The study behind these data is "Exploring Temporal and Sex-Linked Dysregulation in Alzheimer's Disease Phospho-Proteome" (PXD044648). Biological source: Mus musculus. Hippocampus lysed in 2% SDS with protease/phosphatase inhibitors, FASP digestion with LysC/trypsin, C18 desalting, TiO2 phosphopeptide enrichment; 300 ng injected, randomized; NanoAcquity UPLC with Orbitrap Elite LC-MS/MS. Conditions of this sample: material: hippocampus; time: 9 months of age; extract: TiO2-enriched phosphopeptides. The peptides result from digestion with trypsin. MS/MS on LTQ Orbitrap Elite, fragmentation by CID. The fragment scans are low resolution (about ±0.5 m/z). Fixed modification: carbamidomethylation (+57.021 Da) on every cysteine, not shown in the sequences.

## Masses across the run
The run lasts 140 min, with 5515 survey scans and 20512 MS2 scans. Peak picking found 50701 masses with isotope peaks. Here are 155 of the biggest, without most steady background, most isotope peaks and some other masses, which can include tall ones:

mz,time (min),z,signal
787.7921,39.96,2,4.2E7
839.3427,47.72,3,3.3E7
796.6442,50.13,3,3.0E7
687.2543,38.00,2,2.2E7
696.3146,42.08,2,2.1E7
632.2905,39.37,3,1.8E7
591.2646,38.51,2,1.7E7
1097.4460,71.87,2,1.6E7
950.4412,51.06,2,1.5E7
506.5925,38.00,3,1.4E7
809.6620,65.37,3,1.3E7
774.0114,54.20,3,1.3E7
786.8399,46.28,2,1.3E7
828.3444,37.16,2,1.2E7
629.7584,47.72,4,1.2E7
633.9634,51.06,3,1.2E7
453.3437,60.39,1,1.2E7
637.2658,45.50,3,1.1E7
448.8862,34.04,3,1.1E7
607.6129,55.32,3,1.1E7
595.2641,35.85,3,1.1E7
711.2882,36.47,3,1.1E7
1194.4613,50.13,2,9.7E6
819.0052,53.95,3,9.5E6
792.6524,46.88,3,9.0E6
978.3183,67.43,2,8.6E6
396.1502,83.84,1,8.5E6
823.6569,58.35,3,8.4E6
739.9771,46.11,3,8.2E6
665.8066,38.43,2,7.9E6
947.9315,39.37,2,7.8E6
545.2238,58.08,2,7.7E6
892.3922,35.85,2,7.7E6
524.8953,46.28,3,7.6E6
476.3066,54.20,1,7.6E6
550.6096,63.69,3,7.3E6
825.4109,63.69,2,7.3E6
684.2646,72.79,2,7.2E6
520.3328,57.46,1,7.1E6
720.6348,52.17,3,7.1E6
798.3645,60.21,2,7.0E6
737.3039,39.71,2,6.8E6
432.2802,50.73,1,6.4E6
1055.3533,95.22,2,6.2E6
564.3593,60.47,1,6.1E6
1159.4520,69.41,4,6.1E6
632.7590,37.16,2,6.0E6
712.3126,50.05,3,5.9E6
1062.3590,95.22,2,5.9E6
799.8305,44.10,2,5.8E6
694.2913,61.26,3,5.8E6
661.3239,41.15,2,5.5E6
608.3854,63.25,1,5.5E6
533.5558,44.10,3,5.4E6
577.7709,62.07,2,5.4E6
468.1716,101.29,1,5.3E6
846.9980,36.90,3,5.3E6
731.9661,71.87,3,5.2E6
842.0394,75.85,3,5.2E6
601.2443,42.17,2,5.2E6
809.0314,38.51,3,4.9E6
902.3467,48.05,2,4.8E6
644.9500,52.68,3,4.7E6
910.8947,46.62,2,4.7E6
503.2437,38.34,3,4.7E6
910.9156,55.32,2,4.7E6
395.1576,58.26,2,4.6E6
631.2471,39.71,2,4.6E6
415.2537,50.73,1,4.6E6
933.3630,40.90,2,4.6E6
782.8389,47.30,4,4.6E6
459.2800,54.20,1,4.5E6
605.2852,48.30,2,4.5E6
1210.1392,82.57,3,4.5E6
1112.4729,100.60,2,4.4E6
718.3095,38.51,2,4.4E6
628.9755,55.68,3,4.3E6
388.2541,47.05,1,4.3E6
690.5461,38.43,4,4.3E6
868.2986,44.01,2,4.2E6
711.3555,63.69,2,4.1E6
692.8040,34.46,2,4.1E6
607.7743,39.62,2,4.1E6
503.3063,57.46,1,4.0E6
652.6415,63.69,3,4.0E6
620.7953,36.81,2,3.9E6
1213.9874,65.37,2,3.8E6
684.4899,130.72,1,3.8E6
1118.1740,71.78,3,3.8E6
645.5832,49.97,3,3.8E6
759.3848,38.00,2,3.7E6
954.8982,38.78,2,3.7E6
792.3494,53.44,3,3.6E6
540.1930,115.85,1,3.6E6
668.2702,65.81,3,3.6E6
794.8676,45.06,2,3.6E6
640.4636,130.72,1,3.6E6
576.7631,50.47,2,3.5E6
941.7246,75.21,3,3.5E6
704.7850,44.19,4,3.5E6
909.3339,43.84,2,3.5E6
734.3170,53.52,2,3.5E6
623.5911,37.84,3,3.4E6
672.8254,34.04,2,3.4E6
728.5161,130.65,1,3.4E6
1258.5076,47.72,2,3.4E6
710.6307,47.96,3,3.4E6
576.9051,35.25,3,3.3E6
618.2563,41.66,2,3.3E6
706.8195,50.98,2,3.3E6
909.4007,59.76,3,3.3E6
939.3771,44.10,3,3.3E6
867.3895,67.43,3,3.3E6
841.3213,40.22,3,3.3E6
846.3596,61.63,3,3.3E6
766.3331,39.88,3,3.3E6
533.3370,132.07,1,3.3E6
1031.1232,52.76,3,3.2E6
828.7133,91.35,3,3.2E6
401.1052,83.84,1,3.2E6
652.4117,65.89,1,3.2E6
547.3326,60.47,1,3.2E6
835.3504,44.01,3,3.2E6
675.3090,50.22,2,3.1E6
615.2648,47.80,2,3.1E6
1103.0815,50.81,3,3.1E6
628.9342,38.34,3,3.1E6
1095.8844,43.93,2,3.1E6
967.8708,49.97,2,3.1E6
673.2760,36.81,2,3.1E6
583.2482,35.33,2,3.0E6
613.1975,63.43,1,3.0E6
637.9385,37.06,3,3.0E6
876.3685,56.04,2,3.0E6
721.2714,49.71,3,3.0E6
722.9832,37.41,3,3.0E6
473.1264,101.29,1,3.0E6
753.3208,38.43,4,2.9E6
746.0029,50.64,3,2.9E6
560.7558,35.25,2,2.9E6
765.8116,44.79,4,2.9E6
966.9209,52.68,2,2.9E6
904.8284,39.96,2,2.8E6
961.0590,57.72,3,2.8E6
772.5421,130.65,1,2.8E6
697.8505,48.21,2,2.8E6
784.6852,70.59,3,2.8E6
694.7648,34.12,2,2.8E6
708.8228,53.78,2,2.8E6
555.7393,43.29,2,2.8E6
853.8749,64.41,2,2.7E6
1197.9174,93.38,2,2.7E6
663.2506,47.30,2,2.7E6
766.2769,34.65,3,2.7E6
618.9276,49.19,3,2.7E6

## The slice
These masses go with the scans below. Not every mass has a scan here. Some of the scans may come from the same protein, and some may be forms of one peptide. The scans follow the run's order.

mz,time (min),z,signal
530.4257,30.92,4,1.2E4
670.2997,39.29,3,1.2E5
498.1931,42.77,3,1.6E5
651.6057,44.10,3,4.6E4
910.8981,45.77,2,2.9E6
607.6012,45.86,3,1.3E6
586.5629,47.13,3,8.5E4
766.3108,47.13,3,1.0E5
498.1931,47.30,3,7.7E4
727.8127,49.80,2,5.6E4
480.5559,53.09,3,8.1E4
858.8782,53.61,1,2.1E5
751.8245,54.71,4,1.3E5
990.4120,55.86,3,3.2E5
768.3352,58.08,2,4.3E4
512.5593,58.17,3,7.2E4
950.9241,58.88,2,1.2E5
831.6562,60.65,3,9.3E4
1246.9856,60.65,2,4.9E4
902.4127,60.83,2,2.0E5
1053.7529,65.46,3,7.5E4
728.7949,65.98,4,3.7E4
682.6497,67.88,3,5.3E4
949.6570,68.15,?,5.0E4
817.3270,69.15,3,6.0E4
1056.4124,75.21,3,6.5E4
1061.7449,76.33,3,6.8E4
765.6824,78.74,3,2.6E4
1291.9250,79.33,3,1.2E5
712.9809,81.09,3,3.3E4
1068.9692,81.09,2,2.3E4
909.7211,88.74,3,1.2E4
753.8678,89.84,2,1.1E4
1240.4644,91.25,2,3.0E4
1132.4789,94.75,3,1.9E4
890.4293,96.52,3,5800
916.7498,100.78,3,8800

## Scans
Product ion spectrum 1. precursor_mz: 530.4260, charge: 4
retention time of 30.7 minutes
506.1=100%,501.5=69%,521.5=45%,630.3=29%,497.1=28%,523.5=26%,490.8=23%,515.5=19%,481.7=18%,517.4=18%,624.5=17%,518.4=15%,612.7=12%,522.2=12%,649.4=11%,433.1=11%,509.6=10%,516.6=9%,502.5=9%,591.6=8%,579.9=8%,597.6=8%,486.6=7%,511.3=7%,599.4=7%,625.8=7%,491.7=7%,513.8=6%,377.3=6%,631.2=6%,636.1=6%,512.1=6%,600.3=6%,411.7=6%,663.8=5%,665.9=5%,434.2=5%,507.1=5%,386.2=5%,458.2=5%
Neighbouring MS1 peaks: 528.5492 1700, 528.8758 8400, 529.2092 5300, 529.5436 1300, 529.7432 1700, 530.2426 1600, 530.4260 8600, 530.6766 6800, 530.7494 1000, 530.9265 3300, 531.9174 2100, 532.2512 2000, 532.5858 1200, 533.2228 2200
Peak annotations:
y9^2+ 591.6
y10^2+ +D 649.4
prec-98^4+ 506.1
Leading candidate: DDS(+79.97)HSAEDS(+79.97)EDEKDDHK [low]; else DDSHS(+79.97)AEDS(+79.97)EDEKDDHK [low]
The fragments leave the site open.

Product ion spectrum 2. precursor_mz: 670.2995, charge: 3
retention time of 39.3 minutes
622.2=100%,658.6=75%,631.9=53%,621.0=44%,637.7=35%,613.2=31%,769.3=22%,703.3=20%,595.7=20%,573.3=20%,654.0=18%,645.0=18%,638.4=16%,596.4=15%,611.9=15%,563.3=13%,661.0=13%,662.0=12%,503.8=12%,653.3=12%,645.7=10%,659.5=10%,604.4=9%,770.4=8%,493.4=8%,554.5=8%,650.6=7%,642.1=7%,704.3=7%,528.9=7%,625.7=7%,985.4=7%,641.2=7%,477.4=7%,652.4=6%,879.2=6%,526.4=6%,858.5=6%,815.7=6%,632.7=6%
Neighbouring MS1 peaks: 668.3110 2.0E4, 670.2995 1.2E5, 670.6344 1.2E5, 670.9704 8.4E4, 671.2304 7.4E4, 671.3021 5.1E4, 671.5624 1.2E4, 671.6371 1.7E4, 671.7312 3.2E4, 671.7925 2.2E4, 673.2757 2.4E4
Peak annotations:
y7 703.3
y9 +TT(+79.97) 985.4
y9^2+ 493.4
y10^2+ +A 528.9
y12^2+ +PS 621.0
b6 641.2
b7 +Q 769.3
b9^2+ +PS 477.4
b12^2+ +ATT(+79.97) 654.0
y12-18^2+ 611.9
b10-18^2+ 503.8
b12-18^2+ 645.0
b13-98^2+ 653.3
b17-18^2+ 858.5
b11^2+ or y11-18^2+ 563.3
prec-98^3+ 637.7
y7 iso1 704.3
b7 iso1 770.4
Leading candidate: TPVQSQQPSATT(+79.97)PSGADEK [moderate]; else TPVQSQQPSAT(+79.97)TPSGADEK [very low]; else TPVQSQQPS(+79.97)ATTPSGADEK [very low]
The fragments leave the site open.

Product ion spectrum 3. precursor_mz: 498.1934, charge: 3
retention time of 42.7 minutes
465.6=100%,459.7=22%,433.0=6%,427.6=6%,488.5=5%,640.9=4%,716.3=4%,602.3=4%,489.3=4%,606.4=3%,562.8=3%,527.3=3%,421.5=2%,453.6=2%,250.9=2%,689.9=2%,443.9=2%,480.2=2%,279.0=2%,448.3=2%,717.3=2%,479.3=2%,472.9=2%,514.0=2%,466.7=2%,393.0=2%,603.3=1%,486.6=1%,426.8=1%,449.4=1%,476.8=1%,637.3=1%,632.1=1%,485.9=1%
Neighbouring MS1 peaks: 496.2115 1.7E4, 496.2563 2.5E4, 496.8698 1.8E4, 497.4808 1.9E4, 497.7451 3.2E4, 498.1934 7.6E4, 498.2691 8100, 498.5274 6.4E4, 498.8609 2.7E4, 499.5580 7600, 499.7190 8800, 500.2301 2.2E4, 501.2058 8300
Peak annotations:
y4 602.3
y5 +N 716.3
y9^2+ 562.8
y10^2+ +S 606.4
y11^2+ +S(+79.97) 689.9
y11-98^2+ 640.9
prec-98^3+ 465.6
y4 iso1 603.3
y5 iso1 717.3
Leading candidate: GGS(+79.97)SASLHNS(+79.97)LM(+15.99)R [low]; else GGSS(+79.97)ASLHNS(+79.97)LM(+15.99)R [very low]; else GGS(+79.97)SAS(+79.97)LHNSLM(+15.99)R [very low]
The fragments leave the site open.

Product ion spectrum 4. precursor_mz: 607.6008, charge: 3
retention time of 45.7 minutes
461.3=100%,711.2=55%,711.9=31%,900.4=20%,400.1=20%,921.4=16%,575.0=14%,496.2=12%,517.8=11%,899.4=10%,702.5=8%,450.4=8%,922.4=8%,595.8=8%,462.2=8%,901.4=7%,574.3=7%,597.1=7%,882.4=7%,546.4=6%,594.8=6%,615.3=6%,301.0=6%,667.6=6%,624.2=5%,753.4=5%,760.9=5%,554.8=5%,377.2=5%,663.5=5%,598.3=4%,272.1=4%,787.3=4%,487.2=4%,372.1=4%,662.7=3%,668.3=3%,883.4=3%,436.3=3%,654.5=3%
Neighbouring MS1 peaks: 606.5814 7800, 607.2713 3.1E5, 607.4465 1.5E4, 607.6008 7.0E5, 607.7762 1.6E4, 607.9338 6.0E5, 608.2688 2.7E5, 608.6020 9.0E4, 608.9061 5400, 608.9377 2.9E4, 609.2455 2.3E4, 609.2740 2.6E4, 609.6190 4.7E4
Peak annotations:
y2 +PR 272.1
y4 +GS(+79.97) 496.2
y5 +Q 624.2
y6 +E 753.4
y6^2+ 377.2
y8 +PA 921.4
y8^2+ 461.3
y9^2+ +L 517.8
y10^2+ +G 546.4
b3 +GDQ 301.0
b4 +V 400.1
b5 +S 487.2
b6 +Q 615.3
b9 +NGL 899.4
b9^2+ 450.4
y13-17^2+ 702.5
a4 372.1
y13^2+ or b7-18 711.2
prec-98^3+ 575.0
y8 iso1 922.4
Leading candidate: GDQVSQNGLPAEQGS(+79.97)PR via the M+1 peak [high]; else T(+79.97)S(+79.97)FQEFLRRPDHK [very low]
More than one sequence is compatible with the scan.

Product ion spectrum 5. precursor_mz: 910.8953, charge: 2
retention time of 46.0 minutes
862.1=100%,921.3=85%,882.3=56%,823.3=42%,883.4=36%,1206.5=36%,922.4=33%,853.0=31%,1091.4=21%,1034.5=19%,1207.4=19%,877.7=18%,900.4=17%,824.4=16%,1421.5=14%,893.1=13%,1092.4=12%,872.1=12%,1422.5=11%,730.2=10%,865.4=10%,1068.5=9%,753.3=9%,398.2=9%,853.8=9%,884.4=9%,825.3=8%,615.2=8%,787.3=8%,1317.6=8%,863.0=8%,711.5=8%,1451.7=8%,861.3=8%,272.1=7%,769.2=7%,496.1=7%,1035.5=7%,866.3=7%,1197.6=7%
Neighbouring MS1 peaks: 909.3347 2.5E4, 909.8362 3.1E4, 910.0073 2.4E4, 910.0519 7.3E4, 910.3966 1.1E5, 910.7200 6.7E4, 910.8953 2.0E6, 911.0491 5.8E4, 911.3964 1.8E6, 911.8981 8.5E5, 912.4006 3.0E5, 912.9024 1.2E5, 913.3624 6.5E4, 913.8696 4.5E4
Peak annotations:
y2 +PR 272.1
y4 +GS(+79.97) 496.1
y6 +EQ 753.3
y8 +PA 921.3
y9 +L 1034.5
y10 +G 1091.4
y16^2+ 882.3
b6 615.2
y4-98 398.2
y8-98 823.3
y14-98 1421.5
b8-17 769.2
y8 iso1 922.4
y9 iso1 1035.5
y10 iso1 1092.4
y14-98 iso1 1422.5
Leading candidate: GDQVSQNGLPAEQGS(+79.97)PR via the M+1 peak [high]; else T(+79.97)S(+79.97)FQEFLRRPDHK [very low]
More than one sequence is compatible with the scan.

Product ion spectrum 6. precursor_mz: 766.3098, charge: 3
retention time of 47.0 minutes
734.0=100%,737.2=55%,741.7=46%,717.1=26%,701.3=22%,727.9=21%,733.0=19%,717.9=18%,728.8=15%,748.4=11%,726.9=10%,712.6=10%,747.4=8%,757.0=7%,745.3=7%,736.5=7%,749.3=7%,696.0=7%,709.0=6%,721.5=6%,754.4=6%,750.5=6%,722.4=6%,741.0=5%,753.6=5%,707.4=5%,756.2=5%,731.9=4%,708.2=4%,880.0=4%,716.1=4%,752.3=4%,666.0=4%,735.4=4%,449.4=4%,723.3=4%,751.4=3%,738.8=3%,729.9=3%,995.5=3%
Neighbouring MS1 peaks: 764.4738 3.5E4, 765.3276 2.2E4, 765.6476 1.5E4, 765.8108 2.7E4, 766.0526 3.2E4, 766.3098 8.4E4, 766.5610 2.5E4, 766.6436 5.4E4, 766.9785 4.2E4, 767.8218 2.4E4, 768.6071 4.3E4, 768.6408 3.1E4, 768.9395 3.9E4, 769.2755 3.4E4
Peak annotations:
y8 995.5
prec-98^3+ 734.0
Leading candidate: LPS(+79.97)SSSEM(+15.99)GSQDGS(+79.97)PLRETR [very low]; else LPSS(+79.97)SSEM(+15.99)GSQDGS(+79.97)PLRETR [very low]; else LPSSSSEM(+15.99)GS(+79.97)QDGS(+79.97)PLRETR [very low]; else LPSSS(+79.97)SEM(+15.99)GSQDGS(+79.97)PLRETR [very low]
The fragments leave the site open.

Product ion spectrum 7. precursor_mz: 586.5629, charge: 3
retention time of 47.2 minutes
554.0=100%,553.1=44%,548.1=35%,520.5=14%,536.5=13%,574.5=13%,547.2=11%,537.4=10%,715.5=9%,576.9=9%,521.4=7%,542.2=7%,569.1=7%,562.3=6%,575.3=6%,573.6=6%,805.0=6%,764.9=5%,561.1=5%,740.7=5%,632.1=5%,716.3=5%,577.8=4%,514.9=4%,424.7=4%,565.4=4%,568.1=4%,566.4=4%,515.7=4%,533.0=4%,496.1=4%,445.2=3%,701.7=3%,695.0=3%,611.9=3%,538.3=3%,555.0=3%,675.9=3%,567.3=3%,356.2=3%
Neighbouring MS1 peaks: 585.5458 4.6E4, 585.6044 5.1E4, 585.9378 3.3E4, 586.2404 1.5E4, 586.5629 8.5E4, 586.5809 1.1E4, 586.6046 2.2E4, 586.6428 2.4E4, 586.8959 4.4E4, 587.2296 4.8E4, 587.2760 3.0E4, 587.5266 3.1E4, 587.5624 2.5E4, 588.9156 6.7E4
Peak annotations:
y11^2+ 715.5
y12^2+ +V 764.9
b4 496.1
prec-98^3+ 554.0
Leading candidate: NDVS(+79.97)RENSTVDFS(+79.97)K [very low]; else NDVSRENS(+79.97)TVDFS(+79.97)K [very low]; else NDVS(+79.97)RENS(+79.97)TVDFSK [very low]; else NDVSRENS(+79.97)T(+79.97)VDFSK [very low]
The fragments leave the site open.

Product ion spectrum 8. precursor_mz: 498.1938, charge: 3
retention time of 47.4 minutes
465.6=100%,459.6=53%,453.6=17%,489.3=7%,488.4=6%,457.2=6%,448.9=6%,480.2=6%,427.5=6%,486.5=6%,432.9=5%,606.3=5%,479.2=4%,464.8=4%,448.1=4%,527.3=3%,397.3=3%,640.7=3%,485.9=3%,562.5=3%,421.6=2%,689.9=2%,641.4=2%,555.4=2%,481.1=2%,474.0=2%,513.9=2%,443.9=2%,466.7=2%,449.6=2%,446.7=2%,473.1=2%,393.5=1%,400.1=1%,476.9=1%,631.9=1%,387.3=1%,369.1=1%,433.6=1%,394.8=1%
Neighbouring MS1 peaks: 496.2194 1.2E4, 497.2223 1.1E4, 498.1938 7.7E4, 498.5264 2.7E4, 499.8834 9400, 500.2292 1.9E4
Peak annotations:
y8^2+ 527.3
y10^2+ +SA 606.3
y11^2+ +S(+79.97) 689.9
prec-98^3+ 465.6
Leading candidate: GGS(+79.97)SAS(+79.97)LHNSLM(+15.99)R [low]; else GGS(+79.97)SASLHNS(+79.97)LM(+15.99)R [very low]; else GGSS(+79.97)AS(+79.97)LHNSLM(+15.99)R [very low]
The fragments leave the site open.

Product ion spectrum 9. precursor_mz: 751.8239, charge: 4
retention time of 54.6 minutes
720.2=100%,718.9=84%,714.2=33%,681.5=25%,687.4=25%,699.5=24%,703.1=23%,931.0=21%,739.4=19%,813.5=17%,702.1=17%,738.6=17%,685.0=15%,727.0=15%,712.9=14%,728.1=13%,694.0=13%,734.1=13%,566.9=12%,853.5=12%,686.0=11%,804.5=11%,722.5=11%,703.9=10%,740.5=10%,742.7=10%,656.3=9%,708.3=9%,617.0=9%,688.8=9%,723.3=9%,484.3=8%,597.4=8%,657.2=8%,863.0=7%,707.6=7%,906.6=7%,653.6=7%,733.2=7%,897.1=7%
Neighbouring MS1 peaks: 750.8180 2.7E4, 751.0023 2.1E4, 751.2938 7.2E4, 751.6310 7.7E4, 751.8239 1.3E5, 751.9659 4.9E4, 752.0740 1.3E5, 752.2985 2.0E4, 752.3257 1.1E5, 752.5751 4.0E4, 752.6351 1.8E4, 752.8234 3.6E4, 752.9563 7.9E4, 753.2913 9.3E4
Peak annotations:
y16^2+ 813.5
y17^2+ +V 863.0
y18^2+ +S 906.6
b10^2+ 597.4
b17^2+ 931.0
b16-98^2+ or b25-98^3+ 853.5
Leading candidate: LDVS(+79.97)HSDTEESVTDHAGPPSSELQGSDK [very low]; else LDVSHS(+79.97)DTEESVTDHAGPPSSELQGSDK [very low]; else LDVSHSDT(+79.97)EESVTDHAGPPSSELQGSDK [very low]; else LDVSHSDTEES(+79.97)VTDHAGPPSSELQGSDK [very low]
The fragments leave the site open.

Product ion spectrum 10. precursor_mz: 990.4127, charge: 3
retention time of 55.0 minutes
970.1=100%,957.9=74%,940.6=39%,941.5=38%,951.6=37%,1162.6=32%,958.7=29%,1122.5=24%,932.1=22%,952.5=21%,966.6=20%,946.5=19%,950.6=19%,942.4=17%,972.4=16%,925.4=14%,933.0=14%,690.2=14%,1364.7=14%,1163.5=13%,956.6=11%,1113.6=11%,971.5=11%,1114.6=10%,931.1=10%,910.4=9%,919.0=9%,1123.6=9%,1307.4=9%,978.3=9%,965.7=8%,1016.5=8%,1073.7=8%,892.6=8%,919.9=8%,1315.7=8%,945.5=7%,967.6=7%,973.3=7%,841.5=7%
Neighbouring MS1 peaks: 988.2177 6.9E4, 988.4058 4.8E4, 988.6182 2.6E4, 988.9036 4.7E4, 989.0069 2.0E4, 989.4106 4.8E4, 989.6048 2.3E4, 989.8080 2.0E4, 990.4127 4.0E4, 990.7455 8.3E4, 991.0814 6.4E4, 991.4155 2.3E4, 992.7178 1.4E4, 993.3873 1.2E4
Peak annotations:
y6 690.2
y8 +LS(+79.97) 970.1
y18^2+ 1016.5
y20^2+ +PD 1122.5
y23^2+ +S(+79.97)SD 1307.4
y24^2+ +D 1364.7
y24-98^2+ 1315.7
b18-98^2+ 951.6
y24^3+ or a8 910.4
y20-98^2+ or y19^2+ 1073.7
prec-98^3+ 957.9
Leading candidate: LQDS(+79.97)SDPDTGSEEEVSSRLS(+79.97)PPHSPR [very low]; else LQDSS(+79.97)DPDTGSEEEVSSRLS(+79.97)PPHSPR [very low]; else LQDS(+79.97)SDPDTGSEEEVSSRLSPPHS(+79.97)PR [very low]; else LQDSS(+79.97)DPDTGSEEEVSSRLSPPHS(+79.97)PR [very low]
The fragments leave the site open.

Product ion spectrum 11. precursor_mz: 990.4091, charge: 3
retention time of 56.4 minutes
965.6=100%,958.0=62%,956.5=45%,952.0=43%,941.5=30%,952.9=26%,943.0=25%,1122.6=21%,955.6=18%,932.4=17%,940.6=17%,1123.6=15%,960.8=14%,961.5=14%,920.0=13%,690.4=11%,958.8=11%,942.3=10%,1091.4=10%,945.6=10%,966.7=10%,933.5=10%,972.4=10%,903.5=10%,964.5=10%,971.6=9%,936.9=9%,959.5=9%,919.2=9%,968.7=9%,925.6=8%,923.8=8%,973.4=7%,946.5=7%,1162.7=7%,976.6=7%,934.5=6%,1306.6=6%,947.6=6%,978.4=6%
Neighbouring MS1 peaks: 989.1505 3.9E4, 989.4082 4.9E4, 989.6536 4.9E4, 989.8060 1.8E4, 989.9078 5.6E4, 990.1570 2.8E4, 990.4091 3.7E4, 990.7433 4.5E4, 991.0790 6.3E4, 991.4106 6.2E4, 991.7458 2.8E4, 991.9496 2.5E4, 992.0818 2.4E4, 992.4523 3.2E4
Peak annotations:
y6 690.4
y17^2+ 965.6
y20^2+ +PDT 1122.6
b9-98 941.5
b20-98^2+ 1091.4
prec-98^3+ 958.0
Leading candidate: LQDS(+79.97)SDPDTGSEEEVSSRLS(+79.97)PPHSPR [very low]; else LQDSS(+79.97)DPDTGSEEEVSSRLS(+79.97)PPHSPR [very low]
The fragments leave the site open.

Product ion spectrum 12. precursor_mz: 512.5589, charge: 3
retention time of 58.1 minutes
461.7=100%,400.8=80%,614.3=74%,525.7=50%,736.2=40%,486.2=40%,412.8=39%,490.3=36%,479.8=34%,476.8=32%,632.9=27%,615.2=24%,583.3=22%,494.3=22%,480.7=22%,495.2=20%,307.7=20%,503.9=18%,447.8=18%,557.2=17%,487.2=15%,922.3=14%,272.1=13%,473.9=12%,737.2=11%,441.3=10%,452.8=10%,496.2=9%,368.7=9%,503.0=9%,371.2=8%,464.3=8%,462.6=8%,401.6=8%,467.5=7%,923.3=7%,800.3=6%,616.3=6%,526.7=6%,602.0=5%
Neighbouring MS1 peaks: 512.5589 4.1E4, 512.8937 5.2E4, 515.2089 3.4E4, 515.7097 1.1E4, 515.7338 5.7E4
Peak annotations:
y2 +PR 272.1
y3 +V 371.2
y4 +D 486.2
y5 +A 557.2
y6 +G 614.3
y6^2+ 307.7
y7 +W 800.3
y7^2+ 400.8
b6 736.2
b6^2+ 368.7
b7 +W 922.3
b7^2+ 461.7
b8^2+ +G 490.3
b9^2+ +A 525.7
b10^2+ +D 583.3
b11^2+ +V 632.9
b7-98^2+ 412.8
b7-18^2+ 452.8
b8-98^2+ 441.3
b9-98^2+ 476.8
prec-98^3+ 479.8
y4 iso1 487.2
y6 iso1 615.2
b6 iso1 737.2
b7 iso1 923.3
Leading candidate: RES(+79.97)PGEWGADVPR [very high]

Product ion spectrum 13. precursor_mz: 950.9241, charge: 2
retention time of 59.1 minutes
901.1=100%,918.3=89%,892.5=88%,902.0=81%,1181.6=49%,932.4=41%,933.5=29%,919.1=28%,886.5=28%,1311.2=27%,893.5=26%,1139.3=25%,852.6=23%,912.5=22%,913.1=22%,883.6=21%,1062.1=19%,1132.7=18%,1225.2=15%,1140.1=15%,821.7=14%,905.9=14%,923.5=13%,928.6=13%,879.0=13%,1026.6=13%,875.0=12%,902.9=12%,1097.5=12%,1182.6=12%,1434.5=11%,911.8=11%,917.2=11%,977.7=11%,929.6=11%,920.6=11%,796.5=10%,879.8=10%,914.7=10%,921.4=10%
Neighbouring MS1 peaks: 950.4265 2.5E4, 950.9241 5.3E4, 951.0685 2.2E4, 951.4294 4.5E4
Peak annotations:
y8 892.5
prec-98^2+ 901.1
Leading candidate: HQS(+79.97)YLALDETETSPTK via the M+1 peak [very low]; else HQSYLALDETETS(+79.97)PTK via the M+1 peak [very low]
The fragments leave the site open.

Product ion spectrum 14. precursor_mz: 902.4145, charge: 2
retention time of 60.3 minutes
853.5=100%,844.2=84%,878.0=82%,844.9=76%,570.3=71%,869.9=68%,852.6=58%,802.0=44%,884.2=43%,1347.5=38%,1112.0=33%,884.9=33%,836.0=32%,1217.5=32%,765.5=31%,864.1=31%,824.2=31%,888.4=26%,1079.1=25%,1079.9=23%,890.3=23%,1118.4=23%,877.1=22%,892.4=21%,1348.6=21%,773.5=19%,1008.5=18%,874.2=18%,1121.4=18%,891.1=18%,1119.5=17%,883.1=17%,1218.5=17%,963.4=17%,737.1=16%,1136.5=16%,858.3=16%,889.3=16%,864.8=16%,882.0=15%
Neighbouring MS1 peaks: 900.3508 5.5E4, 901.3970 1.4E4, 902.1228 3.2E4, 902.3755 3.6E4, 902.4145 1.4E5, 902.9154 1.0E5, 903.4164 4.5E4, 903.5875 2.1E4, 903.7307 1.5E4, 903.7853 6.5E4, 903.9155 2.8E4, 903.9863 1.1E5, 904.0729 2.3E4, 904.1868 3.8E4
Peak annotations:
y5 570.3
y6 +S(+79.97) 737.1
y7 +S 824.2
y9 +LA 1008.5
y10 +L 1121.4
y12 +PE 1347.5
y14^2+ +PT 773.5
y15^2+ +G 802.0
b9-17 892.4
b10-17 963.4
b12-98 1136.5
prec-98^2+ 853.5
y12 iso1 1348.6
Leading candidate: SNGPTPELLASS(+79.97)PPDNK [moderate]; else SNGPTPELLAS(+79.97)SPPDNK [very low]
The fragments leave the site open.

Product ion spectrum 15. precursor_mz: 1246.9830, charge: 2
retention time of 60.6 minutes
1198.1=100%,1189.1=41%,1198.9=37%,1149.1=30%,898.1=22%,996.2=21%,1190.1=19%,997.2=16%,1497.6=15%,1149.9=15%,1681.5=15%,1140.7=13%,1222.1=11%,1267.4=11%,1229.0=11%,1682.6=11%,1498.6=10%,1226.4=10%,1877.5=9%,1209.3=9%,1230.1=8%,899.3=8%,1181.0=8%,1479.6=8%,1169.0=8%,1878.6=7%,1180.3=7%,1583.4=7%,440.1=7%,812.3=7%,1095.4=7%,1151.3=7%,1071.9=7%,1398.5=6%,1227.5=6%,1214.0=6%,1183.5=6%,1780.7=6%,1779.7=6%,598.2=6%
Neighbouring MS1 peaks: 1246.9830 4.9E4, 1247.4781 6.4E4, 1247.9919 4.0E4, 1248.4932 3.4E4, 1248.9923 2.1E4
Peak annotations:
y8 996.2
y9 +V 1095.4
y11 +GD 1267.4
y15 1681.5
y17 +PV 1877.5
b8 812.3
b12 1226.4
b14 +GD 1398.5
b15 +V 1497.6
y8-98 898.1
y15-98 1583.4
y17-98 1779.7
b4-18 440.1
b6-18 598.2
b12-17 1209.3
b15-18 1479.6
prec-98^2+ 1198.1
y8-98 iso1 899.3
y8 iso1 997.2
b12 iso1 1227.5
b15 iso1 1498.6
y17 iso1 1878.6
Leading candidate: EEQAASPVAEDVGDVGVS(+79.97)S(+79.97)DDEK [high]

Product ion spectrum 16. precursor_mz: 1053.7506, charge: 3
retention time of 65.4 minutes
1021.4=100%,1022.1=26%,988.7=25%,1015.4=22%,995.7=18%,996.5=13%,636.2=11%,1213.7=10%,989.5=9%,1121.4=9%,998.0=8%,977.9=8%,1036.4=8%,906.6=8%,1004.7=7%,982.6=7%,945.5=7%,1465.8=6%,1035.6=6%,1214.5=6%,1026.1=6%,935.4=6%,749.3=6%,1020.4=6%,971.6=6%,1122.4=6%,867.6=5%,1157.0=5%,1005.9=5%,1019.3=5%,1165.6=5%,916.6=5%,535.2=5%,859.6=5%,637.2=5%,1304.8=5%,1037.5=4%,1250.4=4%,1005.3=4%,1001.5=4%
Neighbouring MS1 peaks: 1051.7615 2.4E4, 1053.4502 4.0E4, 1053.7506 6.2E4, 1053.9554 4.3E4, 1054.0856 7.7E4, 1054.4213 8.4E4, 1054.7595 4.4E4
Peak annotations:
y5 535.2
y6 +T 636.2
y7 +I 749.3
y9 +DA 935.4
y11 +GE 1121.4
y12 +E 1250.4
y17^2+ 916.6
y18^2+ +Y 998.0
b10 1036.4
b10-17 1019.3
b17-98^2+ 906.6
b22-98^2+ 1157.0
b23-98^2+ 1213.7
prec-98^3+ 1021.4
y6 iso1 637.2
b10 iso1 1037.5
y11 iso1 1122.4
Leading candidate: ASAPEKLS(+79.97)DGEYIS(+79.97)DGEEGEDAITGDTDK [very low]; else AS(+79.97)APEKLSDGEYIS(+79.97)DGEEGEDAITGDTDK [very low]; else AS(+79.97)APEKLS(+79.97)DGEYISDGEEGEDAITGDTDK [very low]
The fragments leave the site open.

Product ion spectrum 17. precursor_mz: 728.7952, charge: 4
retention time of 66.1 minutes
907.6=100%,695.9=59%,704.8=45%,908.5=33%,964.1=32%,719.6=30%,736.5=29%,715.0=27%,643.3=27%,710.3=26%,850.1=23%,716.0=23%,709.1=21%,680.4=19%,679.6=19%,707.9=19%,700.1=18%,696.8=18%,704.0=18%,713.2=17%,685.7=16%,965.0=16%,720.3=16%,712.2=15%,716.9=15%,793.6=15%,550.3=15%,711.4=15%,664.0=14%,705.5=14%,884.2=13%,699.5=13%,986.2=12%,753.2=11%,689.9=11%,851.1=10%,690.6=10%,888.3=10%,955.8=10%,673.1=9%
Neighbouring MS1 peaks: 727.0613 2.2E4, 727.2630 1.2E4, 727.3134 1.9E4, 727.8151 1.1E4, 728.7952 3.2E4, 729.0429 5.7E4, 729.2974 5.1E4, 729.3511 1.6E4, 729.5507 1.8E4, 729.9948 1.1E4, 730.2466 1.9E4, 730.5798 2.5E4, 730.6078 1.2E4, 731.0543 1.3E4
Peak annotations:
y6 710.3
y12^2+ 707.9
y13^2+ +G 736.5
y15^2+ +NI 850.1
y16^2+ +D 907.6
y17^2+ +I 964.1
b8 986.2
b6-18 753.2
b8-98 888.3
prec-98^4+ 704.8
y6 iso1 711.4
Leading candidate: MNCS(+79.97)PTSQIDNIGEEEMDASTTHHK [moderate]; else MNCSPTS(+79.97)QIDNIGEEEMDASTTHHK [very low]
The fragments leave the site open.

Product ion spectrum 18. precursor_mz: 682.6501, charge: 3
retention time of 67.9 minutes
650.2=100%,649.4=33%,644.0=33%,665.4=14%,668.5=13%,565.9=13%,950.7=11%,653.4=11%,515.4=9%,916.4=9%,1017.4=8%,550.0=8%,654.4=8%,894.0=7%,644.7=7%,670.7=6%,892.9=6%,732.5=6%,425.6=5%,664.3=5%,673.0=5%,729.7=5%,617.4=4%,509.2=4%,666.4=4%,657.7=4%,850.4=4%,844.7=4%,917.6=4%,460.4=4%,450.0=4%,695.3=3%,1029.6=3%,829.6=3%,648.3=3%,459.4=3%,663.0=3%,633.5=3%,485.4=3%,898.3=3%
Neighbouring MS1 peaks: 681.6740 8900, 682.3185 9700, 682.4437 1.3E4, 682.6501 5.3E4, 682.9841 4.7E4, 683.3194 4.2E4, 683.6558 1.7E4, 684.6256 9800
Peak annotations:
y5 485.4
y8 +PTS(+79.97) 850.4
y9 +S(+79.97) 1017.4
y9^2+ 509.2
y10^2+ +I 565.9
b5 617.4
b8 +ISV 916.4
b9 +I 1029.6
b9^2+ 515.4
b16^2+ 894.0
b17^2+ +L 950.7
y9-98^2+ 460.4
b10-98^2+ 550.0
b13-98^2+ 732.5
prec-98^3+ 650.2
b8 iso1 917.6
Leading candidate: M(+15.99)ERPSISVIS(+79.97)PTS(+79.97)PGALK [high]; else M(+15.99)ERPSISVIS(+79.97)PT(+79.97)SPGALK [very low]
The fragments leave the site open.

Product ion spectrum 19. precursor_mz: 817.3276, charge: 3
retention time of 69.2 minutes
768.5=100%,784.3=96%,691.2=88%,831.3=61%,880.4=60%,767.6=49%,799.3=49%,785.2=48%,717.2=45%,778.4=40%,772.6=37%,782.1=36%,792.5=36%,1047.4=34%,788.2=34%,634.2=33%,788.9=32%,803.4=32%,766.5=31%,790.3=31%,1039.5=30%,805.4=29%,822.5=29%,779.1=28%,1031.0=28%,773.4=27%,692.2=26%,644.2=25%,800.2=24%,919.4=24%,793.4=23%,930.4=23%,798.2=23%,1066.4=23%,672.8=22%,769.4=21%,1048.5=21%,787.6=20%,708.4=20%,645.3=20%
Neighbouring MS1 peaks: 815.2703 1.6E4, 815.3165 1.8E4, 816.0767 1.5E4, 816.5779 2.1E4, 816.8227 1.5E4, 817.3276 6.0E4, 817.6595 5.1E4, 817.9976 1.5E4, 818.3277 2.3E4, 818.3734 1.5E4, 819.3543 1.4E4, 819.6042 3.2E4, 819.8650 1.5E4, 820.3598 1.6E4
Peak annotations:
y6 634.2
y7 +G 691.2
y8 +V 790.3
y9 +E 919.4
y11 +GA 1047.4
y15^2+ 767.6
b13^2+ 766.5
b15^2+ +EV 880.4
b18^2+ +GDE 1031.0
b19^2+ +A 1066.4
b13-98^2+ 717.2
b14-98^2+ 782.1
y7 iso1 692.2
y11 iso1 1048.5
Leading candidate: RDS(+79.97)LTS(+79.97)PEDELGAEVGDEAGDK [low]; else RDSLT(+79.97)S(+79.97)PEDELGAEVGDEAGDK [very low]; else RDS(+79.97)LT(+79.97)SPEDELGAEVGDEAGDK [very low]
The fragments leave the site open.

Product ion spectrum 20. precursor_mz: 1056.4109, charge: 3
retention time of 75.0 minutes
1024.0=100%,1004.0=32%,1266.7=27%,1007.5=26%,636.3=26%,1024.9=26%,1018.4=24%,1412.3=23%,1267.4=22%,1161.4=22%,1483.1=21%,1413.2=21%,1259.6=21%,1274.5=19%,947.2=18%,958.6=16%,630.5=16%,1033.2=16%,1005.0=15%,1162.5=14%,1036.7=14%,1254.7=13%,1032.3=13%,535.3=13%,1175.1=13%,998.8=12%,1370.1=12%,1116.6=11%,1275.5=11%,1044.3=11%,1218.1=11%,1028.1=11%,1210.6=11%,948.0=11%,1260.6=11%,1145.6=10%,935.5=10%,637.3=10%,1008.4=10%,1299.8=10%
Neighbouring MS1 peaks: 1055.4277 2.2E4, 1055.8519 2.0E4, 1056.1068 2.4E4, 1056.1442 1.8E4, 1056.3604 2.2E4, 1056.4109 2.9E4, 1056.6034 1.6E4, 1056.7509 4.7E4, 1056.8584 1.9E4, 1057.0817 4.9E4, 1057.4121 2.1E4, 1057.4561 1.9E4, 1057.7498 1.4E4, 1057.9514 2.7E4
Peak annotations:
y5 535.3
y6 +T 636.3
y9 +DAI 935.5
y17^2+ 947.2
y18^2+ +L 1004.0
y21^2+ +NEV 1175.1
y25^2+ 1412.3
b10 1161.4
b11 +L 1274.5
b22^2+ 1266.7
b9-18 or y19-18^2+ 1044.3
prec-98^3+ 1024.0
y6 iso1 637.3
b10 iso1 1162.5
b11 iso1 1275.5
Leading candidate: MNVPETM(+15.99)NEVLDMS(+79.97)DDEGEDAITGDTDK [low]; else M(+15.99)NVPETMNEVLDMS(+79.97)DDEGEDAITGDTDK [very low]
The fragments leave the site open.

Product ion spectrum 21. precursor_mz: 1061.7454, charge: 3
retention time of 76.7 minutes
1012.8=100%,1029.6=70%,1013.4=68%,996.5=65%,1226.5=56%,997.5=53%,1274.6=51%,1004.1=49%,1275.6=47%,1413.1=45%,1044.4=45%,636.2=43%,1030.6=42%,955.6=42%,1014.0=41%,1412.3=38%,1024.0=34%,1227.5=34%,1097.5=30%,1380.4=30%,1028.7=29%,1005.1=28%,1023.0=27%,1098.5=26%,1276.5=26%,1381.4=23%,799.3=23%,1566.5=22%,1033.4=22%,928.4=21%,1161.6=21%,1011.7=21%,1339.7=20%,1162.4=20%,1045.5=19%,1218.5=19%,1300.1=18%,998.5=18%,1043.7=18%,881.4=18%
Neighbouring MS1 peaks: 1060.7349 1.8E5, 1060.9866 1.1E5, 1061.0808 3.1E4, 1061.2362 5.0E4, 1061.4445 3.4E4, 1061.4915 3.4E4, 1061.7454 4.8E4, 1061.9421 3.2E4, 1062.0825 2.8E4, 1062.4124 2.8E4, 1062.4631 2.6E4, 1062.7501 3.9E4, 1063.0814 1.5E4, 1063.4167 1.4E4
Peak annotations:
y6 636.2
y17^2+ 955.6
b10 1161.6
b9-18 1044.4
b17-18^2+ 1023.0
b18-98^2+ or y18^2+ 1011.7
b11 or b22^2+ 1274.6
b9-18 iso1 1045.5
Leading candidate: MNVPETM(+15.99)NEVLDM(+15.99)S(+79.97)DDEGEDAITGDTDK [very low]; else M(+15.99)NVPETMNEVLDM(+15.99)S(+79.97)DDEGEDAITGDTDK [very low]
The fragments leave the site open.

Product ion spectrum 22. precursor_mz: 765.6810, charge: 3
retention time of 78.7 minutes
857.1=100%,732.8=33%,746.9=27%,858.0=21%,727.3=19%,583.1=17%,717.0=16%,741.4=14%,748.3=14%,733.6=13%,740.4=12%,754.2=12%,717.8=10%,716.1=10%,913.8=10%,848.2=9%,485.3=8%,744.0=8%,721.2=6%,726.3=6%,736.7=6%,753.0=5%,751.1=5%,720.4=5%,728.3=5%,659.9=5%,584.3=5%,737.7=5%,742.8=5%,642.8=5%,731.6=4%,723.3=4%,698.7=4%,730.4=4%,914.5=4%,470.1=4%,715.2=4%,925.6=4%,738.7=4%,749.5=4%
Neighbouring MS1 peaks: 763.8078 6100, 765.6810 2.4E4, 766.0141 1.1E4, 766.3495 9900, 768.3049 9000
Peak annotations:
y6 723.3
y17^2+ 857.1
y18^2+ +I 913.8
b4 470.1
b5 +I 583.1
b12^2+ 642.8
b5-98 485.3
prec-98^3+ 732.8
b5 iso1 584.3
Leading candidate: SS(+79.97)SQIPEGFGLTSGGSNYSLAR [very low]; else SSS(+79.97)QIPEGFGLTSGGSNYSLAR [very low]; else S(+79.97)SSQIPEGFGLTSGGSNYSLAR [very low]
The fragments leave the site open.

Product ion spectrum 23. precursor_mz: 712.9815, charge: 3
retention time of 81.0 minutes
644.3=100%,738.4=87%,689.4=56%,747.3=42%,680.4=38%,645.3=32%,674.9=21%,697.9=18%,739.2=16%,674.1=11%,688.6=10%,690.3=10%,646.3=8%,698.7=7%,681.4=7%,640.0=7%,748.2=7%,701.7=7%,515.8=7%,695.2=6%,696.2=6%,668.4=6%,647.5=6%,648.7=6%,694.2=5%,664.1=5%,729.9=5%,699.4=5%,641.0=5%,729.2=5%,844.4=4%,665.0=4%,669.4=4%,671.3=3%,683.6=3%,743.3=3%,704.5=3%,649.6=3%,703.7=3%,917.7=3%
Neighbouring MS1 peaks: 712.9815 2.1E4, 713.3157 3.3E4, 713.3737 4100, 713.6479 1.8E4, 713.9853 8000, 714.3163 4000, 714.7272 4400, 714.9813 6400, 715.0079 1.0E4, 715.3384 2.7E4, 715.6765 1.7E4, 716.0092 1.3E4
Peak annotations:
y5 644.3
y6 +V 743.3
y7 +T 844.4
b12^2+ 697.9
b13^2+ +V 747.3
b12-18^2+ 688.6
prec-98^3+ 680.4
y5 iso1 645.3
Leading candidate: KS(+79.97)S(+79.97)TVSEDVEATVPMLQR [very low]; else KSS(+79.97)TVS(+79.97)EDVEATVPMLQR [very low]; else KS(+79.97)STVS(+79.97)EDVEATVPMLQR [very low]; else KS(+79.97)ST(+79.97)VSEDVEATVPMLQR [very low]
The fragments leave the site open.

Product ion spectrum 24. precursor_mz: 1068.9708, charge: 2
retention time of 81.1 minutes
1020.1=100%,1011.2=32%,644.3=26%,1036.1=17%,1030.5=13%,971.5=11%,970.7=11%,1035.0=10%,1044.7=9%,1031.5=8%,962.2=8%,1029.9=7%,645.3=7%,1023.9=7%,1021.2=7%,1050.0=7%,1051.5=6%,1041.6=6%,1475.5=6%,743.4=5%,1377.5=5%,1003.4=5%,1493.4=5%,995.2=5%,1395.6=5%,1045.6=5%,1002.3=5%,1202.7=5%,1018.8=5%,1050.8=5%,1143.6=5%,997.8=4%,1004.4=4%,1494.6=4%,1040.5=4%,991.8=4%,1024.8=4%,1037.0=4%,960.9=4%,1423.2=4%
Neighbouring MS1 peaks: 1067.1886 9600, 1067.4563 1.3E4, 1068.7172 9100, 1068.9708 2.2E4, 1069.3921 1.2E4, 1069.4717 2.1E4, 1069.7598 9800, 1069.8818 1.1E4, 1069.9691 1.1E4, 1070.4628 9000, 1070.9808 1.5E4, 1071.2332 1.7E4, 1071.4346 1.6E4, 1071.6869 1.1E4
Peak annotations:
y5 644.3
y6 +V 743.4
y9 +EAT 1044.7
y10 +V 1143.6
b13 1493.4
b12-17 1377.5
b13-98 1395.6
b13-18 1475.5
prec-98^2+ 1020.1
y5 iso1 645.3
y9 iso1 1045.6
b13 iso1 1494.6
Leading candidate: KSS(+79.97)TVS(+79.97)EDVEATVPMLQR [very low]; else KS(+79.97)S(+79.97)TVSEDVEATVPMLQR [very low]; else KS(+79.97)STVS(+79.97)EDVEATVPMLQR [very low]; else KSST(+79.97)VS(+79.97)EDVEATVPMLQR [very low]
The fragments leave the site open.

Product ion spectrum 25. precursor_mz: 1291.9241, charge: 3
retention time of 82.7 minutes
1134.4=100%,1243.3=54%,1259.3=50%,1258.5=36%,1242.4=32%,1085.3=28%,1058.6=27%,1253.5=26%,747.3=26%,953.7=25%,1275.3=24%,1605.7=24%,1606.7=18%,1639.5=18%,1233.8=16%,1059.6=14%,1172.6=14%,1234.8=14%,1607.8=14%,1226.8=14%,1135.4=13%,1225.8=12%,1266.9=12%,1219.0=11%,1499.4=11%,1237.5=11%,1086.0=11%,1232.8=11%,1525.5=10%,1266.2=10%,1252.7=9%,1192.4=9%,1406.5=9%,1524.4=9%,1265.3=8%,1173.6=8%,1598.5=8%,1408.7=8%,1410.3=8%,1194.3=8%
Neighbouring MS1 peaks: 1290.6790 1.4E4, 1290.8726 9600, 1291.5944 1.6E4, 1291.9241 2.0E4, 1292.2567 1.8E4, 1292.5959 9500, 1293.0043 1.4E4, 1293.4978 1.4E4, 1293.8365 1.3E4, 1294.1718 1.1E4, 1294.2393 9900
Peak annotations: nothing assigned
Leading candidate: no reliable match

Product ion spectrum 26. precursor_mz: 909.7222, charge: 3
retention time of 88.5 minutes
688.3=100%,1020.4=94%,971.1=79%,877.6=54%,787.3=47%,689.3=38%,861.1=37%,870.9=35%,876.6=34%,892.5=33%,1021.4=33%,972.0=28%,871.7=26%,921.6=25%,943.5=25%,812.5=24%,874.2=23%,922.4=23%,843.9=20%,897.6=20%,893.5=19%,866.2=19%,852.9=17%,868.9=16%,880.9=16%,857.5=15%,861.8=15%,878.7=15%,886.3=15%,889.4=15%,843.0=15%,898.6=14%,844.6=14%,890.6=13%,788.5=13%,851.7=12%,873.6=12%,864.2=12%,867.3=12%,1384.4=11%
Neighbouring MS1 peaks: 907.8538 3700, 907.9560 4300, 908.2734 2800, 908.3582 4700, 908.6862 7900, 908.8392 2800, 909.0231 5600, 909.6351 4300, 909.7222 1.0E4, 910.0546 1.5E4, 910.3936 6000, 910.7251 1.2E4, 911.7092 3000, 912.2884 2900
Peak annotations:
y6 688.3
y7 +V 787.3
y8 +V 886.3
y9 +G 943.5
b11 1384.4
b15^2+ 892.5
b17^2+ +GV 971.1
b18^2+ +V 1020.4
b15-98^2+ 843.9
b16^2+ or b17-98^2+ 921.6
prec-98^3+ 876.6
y6 iso1 689.3
y7 iso1 788.5
Leading candidate: IS(+79.97)DSDIS(+79.97)DYEVDDGIGVVPPVGYR [very low]; else ISDS(+79.97)DIS(+79.97)DYEVDDGIGVVPPVGYR [very low]; else IS(+79.97)DS(+79.97)DISDYEVDDGIGVVPPVGYR [very low]; else ISDS(+79.97)DISDY(+79.97)EVDDGIGVVPPVGYR [very low]
The fragments leave the site open.

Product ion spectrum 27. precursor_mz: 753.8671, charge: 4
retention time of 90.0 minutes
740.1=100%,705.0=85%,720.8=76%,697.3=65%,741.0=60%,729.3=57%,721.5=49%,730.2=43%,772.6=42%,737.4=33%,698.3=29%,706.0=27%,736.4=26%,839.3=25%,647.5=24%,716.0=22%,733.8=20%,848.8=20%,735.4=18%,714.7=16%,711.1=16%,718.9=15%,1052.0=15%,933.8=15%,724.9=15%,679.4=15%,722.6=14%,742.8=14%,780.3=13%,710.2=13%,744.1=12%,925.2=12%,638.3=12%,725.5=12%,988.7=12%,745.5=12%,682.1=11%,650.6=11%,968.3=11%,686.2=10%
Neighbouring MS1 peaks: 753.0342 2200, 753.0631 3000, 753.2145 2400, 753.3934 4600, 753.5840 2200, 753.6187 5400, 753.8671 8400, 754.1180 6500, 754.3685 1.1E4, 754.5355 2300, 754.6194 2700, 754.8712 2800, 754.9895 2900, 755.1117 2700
Peak annotations: nothing assigned
Leading candidate: unidentified

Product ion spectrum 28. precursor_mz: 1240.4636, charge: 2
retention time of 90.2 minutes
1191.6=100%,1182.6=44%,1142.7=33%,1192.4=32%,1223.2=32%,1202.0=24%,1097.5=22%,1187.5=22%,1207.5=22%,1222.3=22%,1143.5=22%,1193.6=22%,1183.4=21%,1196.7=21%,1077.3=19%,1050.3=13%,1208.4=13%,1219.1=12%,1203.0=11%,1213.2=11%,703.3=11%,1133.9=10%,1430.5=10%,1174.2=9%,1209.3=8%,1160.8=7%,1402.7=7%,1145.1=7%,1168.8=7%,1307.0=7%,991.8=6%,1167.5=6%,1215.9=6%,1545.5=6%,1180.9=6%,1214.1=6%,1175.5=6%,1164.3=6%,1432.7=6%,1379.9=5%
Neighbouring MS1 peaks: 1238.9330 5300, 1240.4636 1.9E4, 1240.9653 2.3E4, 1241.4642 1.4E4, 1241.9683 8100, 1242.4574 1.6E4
Peak annotations:
y7 703.3
y11 1077.3
y13 +S(+79.97)W 1430.5
y14 +D 1545.5
b9 1050.3
prec-98^2+ 1191.6
Leading candidate: S(+79.97)FFTDGSLDS(+79.97)WGTSEDADAPSK [very low]; else S(+79.97)FFTDGSLDSWGTS(+79.97)EDADAPSK [very low]; else SFFTDGS(+79.97)LDS(+79.97)WGTSEDADAPSK [very low]; else SFFT(+79.97)DGSLDS(+79.97)WGTSEDADAPSK [very low]
The fragments leave the site open.

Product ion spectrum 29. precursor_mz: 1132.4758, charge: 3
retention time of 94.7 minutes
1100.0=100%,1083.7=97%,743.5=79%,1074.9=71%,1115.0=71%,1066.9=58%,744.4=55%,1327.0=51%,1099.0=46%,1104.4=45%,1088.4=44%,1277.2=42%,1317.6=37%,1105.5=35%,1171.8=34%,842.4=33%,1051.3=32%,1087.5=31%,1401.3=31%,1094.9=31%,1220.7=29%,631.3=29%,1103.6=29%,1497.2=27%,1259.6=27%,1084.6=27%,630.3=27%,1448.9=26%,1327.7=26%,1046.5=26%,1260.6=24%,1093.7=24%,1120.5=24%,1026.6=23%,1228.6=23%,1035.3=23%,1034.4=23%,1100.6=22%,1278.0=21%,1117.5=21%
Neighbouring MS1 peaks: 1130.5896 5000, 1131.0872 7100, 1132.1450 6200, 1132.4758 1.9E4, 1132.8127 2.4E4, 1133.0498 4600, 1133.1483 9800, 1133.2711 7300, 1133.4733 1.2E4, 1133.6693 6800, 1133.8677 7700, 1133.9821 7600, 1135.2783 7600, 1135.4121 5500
Peak annotations:
y5 630.3
y6 +L 743.5
y7 +V 842.4
y19^2+ 1115.0
b21^2+ 1220.7
b23^2+ +LV 1327.0
b23-18^2+ 1317.6
y22^2+ or b22^2+ 1277.2
Leading candidate: S(+79.97)PDLGEYDPLTQADS(+79.97)DESEDDLVLNLQQK via the M+1 peak [very low]; else SPDLGEYDPLTQADS(+79.97)DES(+79.97)EDDLVLNLQQK via the M+1 peak [very low]; else SPDLGEYDPLT(+79.97)QADS(+79.97)DESEDDLVLNLQQK via the M+1 peak [very low]; else S(+79.97)PDLGEYDPLTQADSDES(+79.97)EDDLVLNLQQK via the M+1 peak [very low]
The fragments leave the site open.

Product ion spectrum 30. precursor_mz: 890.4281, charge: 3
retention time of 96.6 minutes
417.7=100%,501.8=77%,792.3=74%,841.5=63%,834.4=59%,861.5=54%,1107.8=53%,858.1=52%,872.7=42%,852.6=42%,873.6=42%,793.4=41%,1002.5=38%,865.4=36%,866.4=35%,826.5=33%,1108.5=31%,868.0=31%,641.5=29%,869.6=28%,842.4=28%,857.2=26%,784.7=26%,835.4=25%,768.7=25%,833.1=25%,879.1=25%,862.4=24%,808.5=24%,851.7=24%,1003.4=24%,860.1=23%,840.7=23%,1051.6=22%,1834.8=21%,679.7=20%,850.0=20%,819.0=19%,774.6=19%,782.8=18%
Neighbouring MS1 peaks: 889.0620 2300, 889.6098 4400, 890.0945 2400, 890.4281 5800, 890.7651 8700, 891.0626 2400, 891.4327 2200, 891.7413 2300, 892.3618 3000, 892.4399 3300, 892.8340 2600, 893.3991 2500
Peak annotations:
y8 834.4
y8^2+ 417.7
y10 +PA 1002.5
y10^2+ 501.8
y13^2+ +LLE 679.7
y21^2+ 1107.8
b17 1834.8
b15-98^2+ 784.7
y8 iso1 835.4
y10 iso1 1003.4
Leading candidate: S(+79.97)SSLPGTACLEQLLEPAPPPAEPAR via the M+1 peak [very low]; else SS(+79.97)SLPGTACLEQLLEPAPPPAEPAR via the M+1 peak [very low]; else SSS(+79.97)LPGTACLEQLLEPAPPPAEPAR via the M+1 peak [very low]
The fragments leave the site open.

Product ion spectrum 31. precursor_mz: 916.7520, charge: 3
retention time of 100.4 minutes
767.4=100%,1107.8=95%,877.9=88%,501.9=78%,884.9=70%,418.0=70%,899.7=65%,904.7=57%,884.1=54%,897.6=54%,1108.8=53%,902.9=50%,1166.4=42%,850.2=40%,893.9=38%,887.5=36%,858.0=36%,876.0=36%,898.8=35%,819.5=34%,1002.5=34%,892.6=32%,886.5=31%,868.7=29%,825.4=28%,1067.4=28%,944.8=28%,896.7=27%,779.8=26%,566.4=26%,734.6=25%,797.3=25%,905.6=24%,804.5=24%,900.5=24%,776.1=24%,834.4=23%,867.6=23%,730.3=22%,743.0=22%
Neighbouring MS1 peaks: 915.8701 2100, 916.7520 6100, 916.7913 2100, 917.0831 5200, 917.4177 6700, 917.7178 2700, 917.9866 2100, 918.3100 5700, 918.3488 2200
Peak annotations:
y8 834.4
y8^2+ 418.0
y10 +PA 1002.5
y10^2+ 501.9
y11^2+ +E 566.4
y17^2+ 944.8
y21^2+ 1107.8
y14-18^2+ 734.6
prec-98^3+ 884.1
Leading candidate: S(+79.97)S(+79.97)SLPGTACLEQLLEPAPPPAEPAR [very low]; else S(+79.97)SS(+79.97)LPGTACLEQLLEPAPPPAEPAR [very low]; else SS(+79.97)S(+79.97)LPGTACLEQLLEPAPPPAEPAR [very low]; else S(+79.97)SSLPGT(+79.97)ACLEQLLEPAPPPAEPAR [very low]
The fragments leave the site open.

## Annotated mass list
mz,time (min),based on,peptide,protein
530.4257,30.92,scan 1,DDS(+79.97)HSAEDS(+79.97)EDEKDDHK (site uncertain),Nucks1
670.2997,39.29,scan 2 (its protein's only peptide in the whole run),TPVQSQQPSATT(+79.97)PSGADEK (site uncertain),Psmd2 (rests on one peptide)
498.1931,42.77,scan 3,GGS(+79.97)SASLHNS(+79.97)LM(+15.99)R (site uncertain),Slc24a2
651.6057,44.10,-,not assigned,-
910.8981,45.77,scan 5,GDQVSQNGLPAEQGS(+79.97)PR via the M+1 peak,Sptbn1
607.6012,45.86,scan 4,GDQVSQNGLPAEQGS(+79.97)PR via the M+1 peak,Sptbn1
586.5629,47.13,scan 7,NDVS(+79.97)RENSTVDFS(+79.97)K (only a guess),"Slc4a10, if the peptide is right"
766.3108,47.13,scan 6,LPS(+79.97)SSSEM(+15.99)GSQDGS(+79.97)PLRETR (only a guess),"Ggt7, if the peptide is right"
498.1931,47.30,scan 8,GGS(+79.97)SAS(+79.97)LHNSLM(+15.99)R (site uncertain),Slc24a2
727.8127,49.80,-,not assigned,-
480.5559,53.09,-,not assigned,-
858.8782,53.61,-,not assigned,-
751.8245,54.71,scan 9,LDVS(+79.97)HSDTEESVTDHAGPPSSELQGSDK (only a guess),"Ank3, if the peptide is right"
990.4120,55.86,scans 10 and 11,LQDS(+79.97)SDPDTGSEEEVSSRLS(+79.97)PPHSPR (only a guess),"Arhgef2, if the peptide is right"
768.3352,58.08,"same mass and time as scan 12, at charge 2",RES(+79.97)PGEWGADVPR,Lmtk3
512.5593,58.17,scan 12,RES(+79.97)PGEWGADVPR,Lmtk3
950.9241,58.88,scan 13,HQS(+79.97)YLALDETETSPTK via the M+1 peak (only a guess),"Ank3, if the peptide is right"
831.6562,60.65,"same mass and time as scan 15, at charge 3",EEQAASPVAEDVGDVGVS(+79.97)S(+79.97)DDEK,Lpin2
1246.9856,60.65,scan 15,EEQAASPVAEDVGDVGVS(+79.97)S(+79.97)DDEK,Lpin2
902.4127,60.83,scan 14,SNGPTPELLASS(+79.97)PPDNK (site uncertain),Farp1
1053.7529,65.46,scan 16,ASAPEKLS(+79.97)DGEYIS(+79.97)DGEEGEDAITGDTDK (only a guess),"Ank3, if the peptide is right"
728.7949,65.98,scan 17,MNCS(+79.97)PTSQIDNIGEEEMDASTTHHK (site uncertain),Akt3
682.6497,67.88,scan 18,M(+15.99)ERPSISVIS(+79.97)PTS(+79.97)PGALK (site uncertain),Rims1
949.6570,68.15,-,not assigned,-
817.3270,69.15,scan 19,RDS(+79.97)LTS(+79.97)PEDELGAEVGDEAGDK (site uncertain),Fam171a2
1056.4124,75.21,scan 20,MNVPETM(+15.99)NEVLDMS(+79.97)DDEGEDAITGDTDK (site uncertain),a variant or close relative of Ank3
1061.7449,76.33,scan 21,MNVPETM(+15.99)NEVLDM(+15.99)S(+79.97)DDEGEDAITGDTDK (only a guess),"a variant or close relative of Ank3, if the peptide is right"
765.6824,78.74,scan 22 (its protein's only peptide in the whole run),SS(+79.97)SQIPEGFGLTSGGSNYSLAR (only a guess),"Wdr7, if the peptide is right (rests on one peptide)"
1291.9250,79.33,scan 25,not assigned,-
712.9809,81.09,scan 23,KS(+79.97)S(+79.97)TVSEDVEATVPMLQR (only a guess),"Lrrc8a, if the peptide is right"
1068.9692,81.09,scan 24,KSS(+79.97)TVS(+79.97)EDVEATVPMLQR (only a guess),"Lrrc8a, if the peptide is right"
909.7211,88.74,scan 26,IS(+79.97)DSDIS(+79.97)DYEVDDGIGVVPPVGYR (only a guess),"Rims1, if the peptide is right"
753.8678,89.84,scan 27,not assigned,-
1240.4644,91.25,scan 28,S(+79.97)FFTDGSLDS(+79.97)WGTSEDADAPSK (only a guess),"Arhgap23, if the peptide is right"
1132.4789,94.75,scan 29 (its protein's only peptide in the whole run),S(+79.97)PDLGEYDPLTQADS(+79.97)DESEDDLVLNLQQK via the M+1 peak (only a guess),"Fam234b, if the peptide is right (rests on one peptide)"
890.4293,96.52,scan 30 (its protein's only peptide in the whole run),S(+79.97)SSLPGTACLEQLLEPAPPPAEPAR via the M+1 peak (only a guess),"Mctp1, if the peptide is right (rests on one peptide)"
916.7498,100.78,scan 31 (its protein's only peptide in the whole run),S(+79.97)S(+79.97)SLPGTACLEQLLEPAPPPAEPAR (only a guess),"Mctp1, if the peptide is right (rests on one peptide)"